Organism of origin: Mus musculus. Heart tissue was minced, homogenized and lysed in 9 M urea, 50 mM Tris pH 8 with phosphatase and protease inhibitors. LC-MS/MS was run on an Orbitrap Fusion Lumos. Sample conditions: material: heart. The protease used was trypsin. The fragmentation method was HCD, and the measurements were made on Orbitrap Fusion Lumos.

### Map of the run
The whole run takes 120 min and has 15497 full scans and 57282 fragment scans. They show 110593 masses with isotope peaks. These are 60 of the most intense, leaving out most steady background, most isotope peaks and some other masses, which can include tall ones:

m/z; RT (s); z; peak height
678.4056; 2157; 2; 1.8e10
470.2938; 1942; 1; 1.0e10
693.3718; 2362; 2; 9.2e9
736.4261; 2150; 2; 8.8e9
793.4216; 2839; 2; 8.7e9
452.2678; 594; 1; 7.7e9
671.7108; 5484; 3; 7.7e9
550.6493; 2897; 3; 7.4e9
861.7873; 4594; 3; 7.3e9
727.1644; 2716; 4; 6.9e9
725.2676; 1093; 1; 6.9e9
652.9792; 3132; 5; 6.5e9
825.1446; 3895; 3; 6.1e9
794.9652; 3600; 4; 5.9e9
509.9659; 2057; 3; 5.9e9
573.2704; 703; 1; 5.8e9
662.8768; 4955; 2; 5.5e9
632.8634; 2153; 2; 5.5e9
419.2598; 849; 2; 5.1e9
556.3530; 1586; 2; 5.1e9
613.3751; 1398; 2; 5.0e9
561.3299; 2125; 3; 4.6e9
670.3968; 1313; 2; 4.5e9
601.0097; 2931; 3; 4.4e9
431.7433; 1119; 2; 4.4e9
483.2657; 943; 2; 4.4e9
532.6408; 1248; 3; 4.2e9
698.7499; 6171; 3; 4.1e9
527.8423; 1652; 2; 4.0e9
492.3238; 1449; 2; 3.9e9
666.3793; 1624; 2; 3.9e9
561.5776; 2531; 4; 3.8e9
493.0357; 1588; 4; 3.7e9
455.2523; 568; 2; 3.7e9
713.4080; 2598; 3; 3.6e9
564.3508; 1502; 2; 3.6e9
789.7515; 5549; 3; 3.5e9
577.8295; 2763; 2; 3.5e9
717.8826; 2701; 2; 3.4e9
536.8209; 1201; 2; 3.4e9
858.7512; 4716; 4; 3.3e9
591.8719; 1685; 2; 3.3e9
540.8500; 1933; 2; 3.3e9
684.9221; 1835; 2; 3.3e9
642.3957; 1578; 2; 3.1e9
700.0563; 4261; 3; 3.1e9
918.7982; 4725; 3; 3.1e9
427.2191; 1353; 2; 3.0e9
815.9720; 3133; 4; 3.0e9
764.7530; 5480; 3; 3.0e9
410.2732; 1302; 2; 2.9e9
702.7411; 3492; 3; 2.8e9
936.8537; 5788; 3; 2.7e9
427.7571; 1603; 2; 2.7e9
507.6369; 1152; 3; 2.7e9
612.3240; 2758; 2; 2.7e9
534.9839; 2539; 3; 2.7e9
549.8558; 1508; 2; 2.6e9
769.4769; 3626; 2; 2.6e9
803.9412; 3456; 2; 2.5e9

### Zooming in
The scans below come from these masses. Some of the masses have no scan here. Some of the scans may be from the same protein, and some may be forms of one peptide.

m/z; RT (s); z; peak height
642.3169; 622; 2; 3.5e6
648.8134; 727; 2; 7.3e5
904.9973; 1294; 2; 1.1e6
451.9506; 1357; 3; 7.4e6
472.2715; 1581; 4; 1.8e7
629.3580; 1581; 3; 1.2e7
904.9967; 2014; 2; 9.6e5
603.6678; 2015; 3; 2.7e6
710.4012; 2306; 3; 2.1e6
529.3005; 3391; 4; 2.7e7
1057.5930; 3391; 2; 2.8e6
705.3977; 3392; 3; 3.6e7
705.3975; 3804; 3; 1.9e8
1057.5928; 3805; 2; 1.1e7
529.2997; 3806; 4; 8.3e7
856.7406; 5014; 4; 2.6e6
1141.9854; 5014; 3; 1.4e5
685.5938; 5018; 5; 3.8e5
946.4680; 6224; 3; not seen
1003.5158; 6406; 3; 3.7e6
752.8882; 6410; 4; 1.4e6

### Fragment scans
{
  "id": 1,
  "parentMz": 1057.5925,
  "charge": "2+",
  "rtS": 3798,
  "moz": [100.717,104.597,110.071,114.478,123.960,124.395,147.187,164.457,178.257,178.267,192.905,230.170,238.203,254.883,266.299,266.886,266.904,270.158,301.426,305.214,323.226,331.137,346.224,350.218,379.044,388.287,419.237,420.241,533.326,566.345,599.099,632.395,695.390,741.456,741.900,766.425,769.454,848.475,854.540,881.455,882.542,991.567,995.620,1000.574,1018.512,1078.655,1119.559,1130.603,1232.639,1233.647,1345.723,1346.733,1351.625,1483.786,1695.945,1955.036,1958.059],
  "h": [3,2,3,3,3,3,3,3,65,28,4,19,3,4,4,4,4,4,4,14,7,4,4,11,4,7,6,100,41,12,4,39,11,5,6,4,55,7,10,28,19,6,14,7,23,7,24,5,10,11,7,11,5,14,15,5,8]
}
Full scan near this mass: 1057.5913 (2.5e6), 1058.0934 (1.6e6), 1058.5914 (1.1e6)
Peaks accounted for: imm H at 110.071 | tag ion at 305.214 | int. LVH at 350.218 | b1 at 420.241 | b2 at 533.326 | y2 at 566.345 | b3 at 632.395 | y3 at 695.390 | a4 at 741.456 | y10 2+ at 741.900 | b4 at 769.454 | a5 at 854.540 | y5 at 881.455 | b5 at 882.542 | b6 at 995.620 | y6 at 1018.512 | b7-H2O at 1078.655 | y7 at 1119.559 | y8 at 1232.639 | y8 isotope at 1233.647 | y9 at 1345.723 | y9 isotope at 1346.733
Leading candidate: [TMTpro]-N[Deamidated]LVHIITHGEEK[TMTpro]D - almost certain, 99%
Protein: Myosin regulatory light chain 2, ventricular/cardiac muscle isoform (Myl2, P51667)

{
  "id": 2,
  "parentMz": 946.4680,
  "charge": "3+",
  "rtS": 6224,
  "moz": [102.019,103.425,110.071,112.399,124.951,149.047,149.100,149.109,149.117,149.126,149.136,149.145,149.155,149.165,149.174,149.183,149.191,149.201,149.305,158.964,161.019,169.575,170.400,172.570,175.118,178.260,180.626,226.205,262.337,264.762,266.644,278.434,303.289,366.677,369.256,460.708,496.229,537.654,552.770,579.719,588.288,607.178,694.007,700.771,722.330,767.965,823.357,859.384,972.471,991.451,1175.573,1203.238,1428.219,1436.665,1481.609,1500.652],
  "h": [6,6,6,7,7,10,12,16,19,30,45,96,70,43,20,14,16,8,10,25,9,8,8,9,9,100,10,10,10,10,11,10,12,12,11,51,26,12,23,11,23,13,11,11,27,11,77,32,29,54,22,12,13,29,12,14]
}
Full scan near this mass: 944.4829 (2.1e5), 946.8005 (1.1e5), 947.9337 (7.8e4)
Peaks accounted for: imm H at 110.071 | y1 at 175.118 | y6 at 722.330 | b4 at 823.357 | y7 at 859.384 | y8 at 972.471 | b6 at 991.451 | b8 at 1175.573 | y12 at 1436.665
Leading candidate: [TMTpro]-NEC[Carbamidomethyl]DPALALLSDYVLHNSNTMR - highly likely, 90%
Protein: 26S proteasome non-ATPase regulatory subunit 2 (Psmd2, Q8VDM4)

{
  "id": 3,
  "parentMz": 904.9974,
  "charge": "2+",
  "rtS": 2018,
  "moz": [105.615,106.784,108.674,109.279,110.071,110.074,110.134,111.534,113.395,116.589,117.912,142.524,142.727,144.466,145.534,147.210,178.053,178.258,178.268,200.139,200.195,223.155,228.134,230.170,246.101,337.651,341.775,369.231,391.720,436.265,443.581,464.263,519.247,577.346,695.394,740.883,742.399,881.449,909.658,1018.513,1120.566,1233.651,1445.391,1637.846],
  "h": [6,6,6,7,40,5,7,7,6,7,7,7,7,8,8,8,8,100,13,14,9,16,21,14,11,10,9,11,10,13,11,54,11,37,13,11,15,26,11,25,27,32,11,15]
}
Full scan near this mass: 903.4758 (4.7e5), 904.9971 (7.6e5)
Against scan 1, the neutral mass is about 305.19 Da lighter. The peaks in common include scan 1's y3, y5 and y6. Moved by the same mass: that scan's b2 to 228.134, b4 to 464.263, b5 to 577.346.
Peaks accounted for: imm H at 110.071 | a2 at 200.139 | b2 at 228.134 | a4 at 436.265 | b4 at 464.263 | b5 at 577.346 | y3 at 695.394 | y5 at 881.449 | y6 at 1018.513
Leading candidate: NLVHIITHGEEK[TMTpro]D - almost certain, 99%
Protein: Myosin regulatory light chain 2, ventricular/cardiac muscle isoform (Myl2, P51667)

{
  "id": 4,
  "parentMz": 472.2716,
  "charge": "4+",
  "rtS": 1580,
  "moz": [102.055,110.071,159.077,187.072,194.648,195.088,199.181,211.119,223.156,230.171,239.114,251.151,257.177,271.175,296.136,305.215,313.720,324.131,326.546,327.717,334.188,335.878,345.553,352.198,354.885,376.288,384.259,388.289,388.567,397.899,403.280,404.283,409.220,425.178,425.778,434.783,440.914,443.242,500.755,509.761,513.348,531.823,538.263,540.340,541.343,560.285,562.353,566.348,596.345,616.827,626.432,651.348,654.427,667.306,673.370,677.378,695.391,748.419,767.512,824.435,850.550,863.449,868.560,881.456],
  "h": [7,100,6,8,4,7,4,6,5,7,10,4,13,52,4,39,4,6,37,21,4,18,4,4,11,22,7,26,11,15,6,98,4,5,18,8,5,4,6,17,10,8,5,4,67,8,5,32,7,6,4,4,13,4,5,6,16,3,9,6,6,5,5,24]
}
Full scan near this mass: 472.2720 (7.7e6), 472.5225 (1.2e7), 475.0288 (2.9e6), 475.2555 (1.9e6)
Compared with scan 3, this peptide measures about 77.08 Da heavier. The peaks in common include that scan's y3 and y5. Shifted by that mass: scan 3's b4 to 541.343 (b2 here), b5 to 654.427 (b3 here).
Peaks accounted for: imm E at 102.055 | imm H at 110.071 | int. GE-CO at 159.077 | int. GE at 187.072 | int. HG at 195.088 | int. TH-CO at 211.119 | int. HI-CO at 223.156 | int. TH at 239.114 | int. HI at 251.151 | b2 2+ at 271.175 | int. THG at 296.136 | tag ion at 305.215 | int. HGE at 324.131 | b3 2+ at 327.717 | int. ITH-H2O at 334.188 | b6 3+ at 335.878 | int. ITH at 352.198 | b7 3+ at 354.885 | a1 at 376.288 | b4 2+ at 384.259 | b8 3+ at 397.899 | b1 at 404.283 | int. ITHG at 409.220 | int. THGE at 425.178 | b5-H2O 2+ at 425.778 | b5 2+ at 434.783 | b9 3+ at 440.914 | y6-H2O 2+ at 500.755 | y6 2+ at 509.761 | a2 at 513.348 | b7 2+ at 531.823 | b2 at 541.343 | y7 2+ at 560.285 | int. EK[TMTpro] at 562.353 | y2 at 566.348 | b8 2+ at 596.345 | y8 2+ at 616.827 | a3 at 626.432 | b3 at 654.427 | y9 2+ at 673.370 | y3-H2O at 677.378 | y3 at 695.391 | int. GEEK[TMTpro] at 748.419 | b4 at 767.512 | y4 at 824.435 | b5-H2O at 850.550 | y5-H2O at 863.449 | b5 at 868.560 | y5 at 881.456
Leading candidate: [TMTpro]-VHIITHGEEK[TMTpro]D - almost certain, 99%
Protein: Myosin regulatory light chain 2, ventricular/cardiac muscle isoform (Myl2, P51667)

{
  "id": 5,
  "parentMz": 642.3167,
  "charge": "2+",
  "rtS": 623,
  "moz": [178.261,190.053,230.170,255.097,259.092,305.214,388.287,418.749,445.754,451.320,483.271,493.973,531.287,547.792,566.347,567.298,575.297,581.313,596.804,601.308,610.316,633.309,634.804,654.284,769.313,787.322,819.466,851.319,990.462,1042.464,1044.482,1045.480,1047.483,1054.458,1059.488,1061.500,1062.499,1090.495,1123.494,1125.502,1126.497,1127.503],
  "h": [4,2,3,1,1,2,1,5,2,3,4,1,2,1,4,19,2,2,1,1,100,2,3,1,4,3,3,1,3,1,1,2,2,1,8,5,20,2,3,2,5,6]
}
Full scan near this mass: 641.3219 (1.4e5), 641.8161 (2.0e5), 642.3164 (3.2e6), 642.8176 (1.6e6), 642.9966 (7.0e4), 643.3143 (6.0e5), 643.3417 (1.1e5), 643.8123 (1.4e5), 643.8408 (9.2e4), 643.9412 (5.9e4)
Peaks accounted for: b1 at 190.053 | b2-CH4SO at 255.097 | tag ion at 305.214 | y5 2+ at 418.749 | y1 at 451.320 | y6 2+ at 483.271 | y7 2+ at 547.792 | y2 at 566.347 | precursor-CH4SO 2+ at 610.316 | precursor-H2O 2+ at 633.309 | b6-CH4SO at 654.284 | b7-CH4SO at 769.313 | y5-NH3 at 819.466
Leading candidate: [Acetyl]-M[Oxidation]EEGGRDK[TMTpro] - highly likely, 90%
Protein: 26S proteasome non-ATPase regulatory subunit 2 (Psmd2, Q8VDM4)

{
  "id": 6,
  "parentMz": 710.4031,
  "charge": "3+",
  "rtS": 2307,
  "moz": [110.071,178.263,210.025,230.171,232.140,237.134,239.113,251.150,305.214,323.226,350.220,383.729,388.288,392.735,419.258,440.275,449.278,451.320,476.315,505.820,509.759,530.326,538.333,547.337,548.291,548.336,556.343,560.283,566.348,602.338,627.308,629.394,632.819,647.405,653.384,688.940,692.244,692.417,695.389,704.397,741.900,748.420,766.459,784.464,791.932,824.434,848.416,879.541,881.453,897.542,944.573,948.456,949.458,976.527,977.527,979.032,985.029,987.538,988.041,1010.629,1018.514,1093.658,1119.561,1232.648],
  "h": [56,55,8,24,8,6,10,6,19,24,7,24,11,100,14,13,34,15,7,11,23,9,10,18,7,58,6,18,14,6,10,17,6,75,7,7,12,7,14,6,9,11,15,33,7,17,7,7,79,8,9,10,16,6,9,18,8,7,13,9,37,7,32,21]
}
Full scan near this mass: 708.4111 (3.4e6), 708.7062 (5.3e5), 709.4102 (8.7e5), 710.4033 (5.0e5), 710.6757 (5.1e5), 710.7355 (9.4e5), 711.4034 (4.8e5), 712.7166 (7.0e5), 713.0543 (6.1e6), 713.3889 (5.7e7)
Peaks accounted for: none made
Leading candidate: none found

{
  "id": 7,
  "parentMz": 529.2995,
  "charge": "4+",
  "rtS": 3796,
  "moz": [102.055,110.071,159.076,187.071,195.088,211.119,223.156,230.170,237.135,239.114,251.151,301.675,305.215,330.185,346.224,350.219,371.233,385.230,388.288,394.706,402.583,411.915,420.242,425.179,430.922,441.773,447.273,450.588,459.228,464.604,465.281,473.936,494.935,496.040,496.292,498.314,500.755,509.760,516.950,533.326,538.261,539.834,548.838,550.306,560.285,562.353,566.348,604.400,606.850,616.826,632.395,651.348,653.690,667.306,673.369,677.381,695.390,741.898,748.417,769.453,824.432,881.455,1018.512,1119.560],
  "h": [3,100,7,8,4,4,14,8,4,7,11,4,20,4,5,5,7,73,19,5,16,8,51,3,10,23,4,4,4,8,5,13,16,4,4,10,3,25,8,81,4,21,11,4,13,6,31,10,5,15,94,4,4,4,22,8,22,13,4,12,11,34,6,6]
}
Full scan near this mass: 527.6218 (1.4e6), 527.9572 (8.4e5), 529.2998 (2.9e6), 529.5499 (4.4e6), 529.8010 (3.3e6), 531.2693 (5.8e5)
The same neutral mass as scan 1, at another charge and at about the same time. Shared peaks include scan 1's b3, b4, y2, y3, y5, y6, y7 and y10 2+.
Peaks accounted for: imm E at 102.055 | imm H at 110.071 | int. GE-CO at 159.076 | int. GE at 187.071 | int. HG at 195.088 | int. TH-CO at 211.119 | int. HI-CO at 223.156 | int. VH at 237.135 | int. TH at 239.114 | int. HI at 251.151 | tag ion at 305.215 | int. LVH at 350.219 | b4 2+ at 385.230 | b8 3+ at 411.915 | b1 at 420.242 | int. THGE at 425.179 | b9 3+ at 430.922 | b5 2+ at 441.773 | int. HIIT at 465.281 | b10 3+ at 473.936 | y10 3+ at 494.935 | b6 2+ at 498.314 | y6-H2O 2+ at 500.755 | y6 2+ at 509.760 | b11 3+ at 516.950 | b2 at 533.326 | b7-H2O 2+ at 539.834 | b7 2+ at 548.838 | y7 2+ at 560.285 | int. EK[TMTpro] at 562.353 | y2 at 566.348 | a3 at 604.400 | y8 2+ at 616.826 | b3 at 632.395 | y9 2+ at 673.369 | y3-H2O at 677.381 | y3 at 695.390 | y10 2+ at 741.898 | int. GEEK[TMTpro] at 748.417 | b4 at 769.453 | y4 at 824.432 | y5 at 881.455 | y6 at 1018.512 | y7 at 1119.560
Leading candidate: [TMTpro]-N[Deamidated]LVHIITHGEEK[TMTpro]D - almost certain, 99%
Protein: Myosin regulatory light chain 2, ventricular/cardiac muscle isoform (Myl2, P51667)

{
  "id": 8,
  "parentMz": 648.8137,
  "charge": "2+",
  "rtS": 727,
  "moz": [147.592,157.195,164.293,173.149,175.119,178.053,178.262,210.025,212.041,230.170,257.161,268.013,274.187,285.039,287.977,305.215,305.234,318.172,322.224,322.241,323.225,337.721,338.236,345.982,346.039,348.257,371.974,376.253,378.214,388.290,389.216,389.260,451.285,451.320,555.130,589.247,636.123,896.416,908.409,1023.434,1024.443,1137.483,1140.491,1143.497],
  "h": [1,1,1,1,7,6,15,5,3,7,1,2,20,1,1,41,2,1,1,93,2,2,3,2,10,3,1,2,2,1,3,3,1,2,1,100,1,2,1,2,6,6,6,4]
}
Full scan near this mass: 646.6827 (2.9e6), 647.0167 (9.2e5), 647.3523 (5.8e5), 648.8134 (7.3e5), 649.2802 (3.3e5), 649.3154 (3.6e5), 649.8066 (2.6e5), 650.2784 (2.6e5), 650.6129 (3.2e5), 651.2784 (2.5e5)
Peaks accounted for: y1 at 175.119 | y2-NH3 at 257.161 | y2 at 274.187 | tag ion at 305.215 | a1 at 348.257 | b1 at 376.253 | y3 at 389.216 | b5 at 908.409 | b6 at 1023.434
Leading candidate: [TMTpro]-AC[Carbamidomethyl]QEDDVR - highly likely, 90%
Protein: Integrator complex subunit 3 (Ints3, Q7TPD0)

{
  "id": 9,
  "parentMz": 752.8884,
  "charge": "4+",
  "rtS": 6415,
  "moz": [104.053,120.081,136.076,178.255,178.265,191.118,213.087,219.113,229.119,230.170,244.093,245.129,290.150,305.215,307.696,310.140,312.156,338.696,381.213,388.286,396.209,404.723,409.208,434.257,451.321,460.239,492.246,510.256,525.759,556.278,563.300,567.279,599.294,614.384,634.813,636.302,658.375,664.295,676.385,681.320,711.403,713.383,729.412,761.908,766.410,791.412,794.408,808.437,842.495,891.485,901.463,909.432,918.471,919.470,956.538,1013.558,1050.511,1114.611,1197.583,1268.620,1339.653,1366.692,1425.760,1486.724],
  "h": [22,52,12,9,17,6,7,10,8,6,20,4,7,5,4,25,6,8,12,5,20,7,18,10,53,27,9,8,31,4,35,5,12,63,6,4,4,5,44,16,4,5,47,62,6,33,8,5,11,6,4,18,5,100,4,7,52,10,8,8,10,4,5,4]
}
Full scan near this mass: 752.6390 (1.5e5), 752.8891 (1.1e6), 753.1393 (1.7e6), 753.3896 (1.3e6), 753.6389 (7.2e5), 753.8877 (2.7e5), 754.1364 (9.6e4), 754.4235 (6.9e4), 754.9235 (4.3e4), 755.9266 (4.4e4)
Peaks accounted for: imm M at 104.053 | imm F at 120.081 | imm Y at 136.076 | int. FA-CO at 191.118 | int. PD at 213.087 | int. FA at 219.113 | int. ID at 229.119 | int. DQ at 244.093 | int. FP at 245.129 | int. FAA at 290.150 | tag ion at 305.215 | y2 2+ at 307.696 | int. PPD at 310.140 | int. PDV at 312.156 | int. PPDV at 409.208 | b1 at 434.257 | y1 at 451.321 | int. PPDVT at 510.256 | b2 at 563.300 | int. PPDVTG at 567.279 | y2 at 614.384 | b3-H2O at 658.375 | b3 at 676.385 | y3-H2O at 711.403 | y10 2+ at 713.383 | y3 at 729.412 | y11 2+ at 761.908 | b4 at 791.412 | y4 at 842.495 | b5-H2O at 901.463 | b5 at 919.470 | y5 at 956.538 | y6 at 1013.558 | b6 at 1050.511 | y7 at 1114.611 | b7 at 1197.583 | b8 at 1268.620 | b9 at 1339.653 | y10 at 1425.760 | b10 at 1486.724
Leading candidate: [TMTpro]-EEIDQMFAAFPPDVTGNLDYK[TMTpro] - almost certain, 99%
Protein: Myosin regulatory light chain 2, ventricular/cardiac muscle isoform (Myl2, P51667)

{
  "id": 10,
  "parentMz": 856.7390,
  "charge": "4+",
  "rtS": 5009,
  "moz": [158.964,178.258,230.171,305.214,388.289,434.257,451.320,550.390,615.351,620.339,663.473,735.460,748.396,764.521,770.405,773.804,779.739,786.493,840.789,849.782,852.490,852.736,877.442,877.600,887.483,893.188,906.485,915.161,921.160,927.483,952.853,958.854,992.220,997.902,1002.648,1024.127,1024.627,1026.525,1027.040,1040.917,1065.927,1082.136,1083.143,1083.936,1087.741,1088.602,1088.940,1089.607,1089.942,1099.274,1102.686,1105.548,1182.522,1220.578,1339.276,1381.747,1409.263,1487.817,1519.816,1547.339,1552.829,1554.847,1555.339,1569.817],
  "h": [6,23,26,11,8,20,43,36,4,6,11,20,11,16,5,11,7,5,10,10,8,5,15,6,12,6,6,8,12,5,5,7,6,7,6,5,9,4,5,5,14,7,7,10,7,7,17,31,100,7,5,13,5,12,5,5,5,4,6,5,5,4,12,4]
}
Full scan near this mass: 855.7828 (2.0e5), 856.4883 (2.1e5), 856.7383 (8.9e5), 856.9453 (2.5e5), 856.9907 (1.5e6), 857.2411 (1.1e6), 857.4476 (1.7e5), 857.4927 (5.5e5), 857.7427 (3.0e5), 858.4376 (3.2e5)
Peaks accounted for: tag ion at 305.214 | b1 at 434.257 | y1 at 451.320 | y2 at 550.390 | b2 at 620.339 | y3 at 663.473 | y14 3+ at 735.460 | b3 at 748.396 | y4 at 764.521 | y15 3+ at 773.804 | b14 3+ at 779.739 | y11 2+ at 786.493 | b16 3+ at 849.782 | precursor-NH3 4+ at 852.490 | precursor-NH3 4+ isotope at 852.736 | b4 at 877.442 | y5 at 877.600 | b17 3+ at 887.483 | b18 3+ at 921.160 | b19 3+ at 958.854 | y12 2+ at 1002.648 | b12 2+ at 1026.525 | y7 at 1087.741 | y14 2+ at 1102.686 | b6 at 1105.548 | b7 at 1220.578
Leading candidate: [TMTpro]-EWQELDDAEK[TMTpro]AQREPLLTLVK[TMTpro] - almost certain, 99%
Protein: 26S proteasome non-ATPase regulatory subunit 2 (Psmd2, Q8VDM4)

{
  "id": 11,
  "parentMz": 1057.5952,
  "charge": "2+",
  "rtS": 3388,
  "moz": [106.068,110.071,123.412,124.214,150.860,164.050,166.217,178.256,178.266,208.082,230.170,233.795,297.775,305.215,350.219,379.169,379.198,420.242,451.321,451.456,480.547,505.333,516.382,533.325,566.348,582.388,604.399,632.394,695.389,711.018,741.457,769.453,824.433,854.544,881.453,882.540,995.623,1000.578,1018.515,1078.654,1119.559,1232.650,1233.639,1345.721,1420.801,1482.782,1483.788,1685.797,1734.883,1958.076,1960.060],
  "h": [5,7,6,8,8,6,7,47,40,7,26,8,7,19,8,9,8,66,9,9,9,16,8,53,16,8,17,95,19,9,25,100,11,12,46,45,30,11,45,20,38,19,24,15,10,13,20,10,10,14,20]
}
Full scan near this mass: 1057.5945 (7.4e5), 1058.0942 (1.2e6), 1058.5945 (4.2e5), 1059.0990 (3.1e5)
Same precursor as scan 1, but 7 min earlier. The peaks in common include that scan's b6, y2, y3, y5, y6, y7, y8 and y9.
Peaks accounted for: imm H at 110.071 | tag ion at 305.215 | int. LVH at 350.219 | b1 at 420.242 | a2 at 505.333 | b2 at 533.325 | y2 at 566.348 | a3 at 604.399 | b3 at 632.394 | y3 at 695.389 | a4 at 741.457 | b4 at 769.453 | y4 at 824.433 | a5 at 854.544 | y5 at 881.453 | b5 at 882.540 | b6 at 995.623 | y6 at 1018.515 | b7-H2O at 1078.654 | y7 at 1119.559 | y8 at 1232.650 | y9 at 1345.721 | y10 at 1482.782 | y10 isotope at 1483.788
Leading candidate: [TMTpro]-N[Deamidated]LVHIITHGEEK[TMTpro]D - almost certain, 99%
Protein: Myosin regulatory light chain 2, ventricular/cardiac muscle isoform (Myl2, P51667)

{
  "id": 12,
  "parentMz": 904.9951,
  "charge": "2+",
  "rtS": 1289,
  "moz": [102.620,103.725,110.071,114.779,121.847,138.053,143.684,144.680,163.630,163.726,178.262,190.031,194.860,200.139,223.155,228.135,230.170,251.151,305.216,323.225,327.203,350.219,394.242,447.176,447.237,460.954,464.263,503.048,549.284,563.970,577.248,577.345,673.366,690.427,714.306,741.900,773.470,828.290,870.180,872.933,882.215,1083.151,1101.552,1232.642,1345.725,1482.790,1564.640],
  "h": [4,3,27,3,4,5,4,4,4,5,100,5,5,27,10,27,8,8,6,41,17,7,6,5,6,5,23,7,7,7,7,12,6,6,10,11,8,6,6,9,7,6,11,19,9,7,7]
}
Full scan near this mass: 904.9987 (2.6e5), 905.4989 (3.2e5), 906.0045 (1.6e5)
Same precursor as scan 3, but 12 min earlier. The peaks in common include scan 3's b2, b4 and b5.
Peaks accounted for: imm H at 110.071 | a2 at 200.139 | int. HI-CO at 223.155 | b2 at 228.135 | int. HI at 251.151 | tag ion at 305.216 | b3 at 327.203 | int. LVH at 350.219 | b4-NH3 at 447.237 | b4 at 464.263 | b10-NH3 2+ at 549.284 | b5 at 577.345 | y9 2+ at 673.366 | b6 at 690.427 | y10 2+ at 741.900 | b7-H2O at 773.470 | y7-H2O at 1101.552 | y8 at 1232.642 | y9 at 1345.725 | y10 at 1482.790
Leading candidate: NLVHIITHGEEK[TMTpro]D - more likely than not, 80%
Protein: Myosin regulatory light chain 2, ventricular/cardiac muscle isoform (Myl2, P51667), if the peptide is right

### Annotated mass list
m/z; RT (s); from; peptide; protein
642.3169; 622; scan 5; [Acetyl]-M[Oxidation]EEGGRDK[TMTpro]; Psmd2
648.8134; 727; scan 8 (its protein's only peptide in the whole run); [TMTpro]-AC[Carbamidomethyl]QEDDVR; Ints3 (rests on one peptide)
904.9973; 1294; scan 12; NLVHIITHGEEK[TMTpro]D (uncertain); Myl2, if the peptide is right
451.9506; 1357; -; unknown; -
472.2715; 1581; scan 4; [TMTpro]-VHIITHGEEK[TMTpro]D; Myl2
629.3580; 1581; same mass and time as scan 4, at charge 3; [TMTpro]-VHIITHGEEK[TMTpro]D; Myl2
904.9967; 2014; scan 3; NLVHIITHGEEK[TMTpro]D; Myl2
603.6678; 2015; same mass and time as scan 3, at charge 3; NLVHIITHGEEK[TMTpro]D; Myl2
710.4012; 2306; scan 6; unknown; -
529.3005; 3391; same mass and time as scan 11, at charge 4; [TMTpro]-N[Deamidated]LVHIITHGEEK[TMTpro]D; Myl2
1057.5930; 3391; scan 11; [TMTpro]-N[Deamidated]LVHIITHGEEK[TMTpro]D; Myl2
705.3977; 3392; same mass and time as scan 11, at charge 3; [TMTpro]-N[Deamidated]LVHIITHGEEK[TMTpro]D; Myl2
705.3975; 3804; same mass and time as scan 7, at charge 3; [TMTpro]-N[Deamidated]LVHIITHGEEK[TMTpro]D; Myl2
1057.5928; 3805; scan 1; [TMTpro]-N[Deamidated]LVHIITHGEEK[TMTpro]D; Myl2
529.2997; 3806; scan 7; [TMTpro]-N[Deamidated]LVHIITHGEEK[TMTpro]D; Myl2
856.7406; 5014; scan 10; [TMTpro]-EWQELDDAEK[TMTpro]AQREPLLTLVK[TMTpro]; Psmd2
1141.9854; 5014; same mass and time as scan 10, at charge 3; [TMTpro]-EWQELDDAEK[TMTpro]AQREPLLTLVK[TMTpro]; Psmd2
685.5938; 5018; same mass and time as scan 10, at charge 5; [TMTpro]-EWQELDDAEK[TMTpro]AQREPLLTLVK[TMTpro]; Psmd2
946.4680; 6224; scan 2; [TMTpro]-NEC[Carbamidomethyl]DPALALLSDYVLHNSNTMR; Psmd2
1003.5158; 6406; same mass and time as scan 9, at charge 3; [TMTpro]-EEIDQMFAAFPPDVTGNLDYK[TMTpro]; Myl2
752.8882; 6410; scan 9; [TMTpro]-EEIDQMFAAFPPDVTGNLDYK[TMTpro]; Myl2

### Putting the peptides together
- Scans 1, 3, 4, 7, 9 and 11: 3 peptides of Myosin regulatory light chain 2, ventricular/cardiac muscle isoform (Myl2, P51667). These scans cover residues 133-166 of its 166 residues. Scan 12 may belong here too.
- Scans 2, 5 and 10: 3 peptides of 26S proteasome non-ATPase regulatory subunit 2 (Psmd2, Q8VDM4). These scans cover residues 1-8, 169-189 and 457-478 of its 908 residues.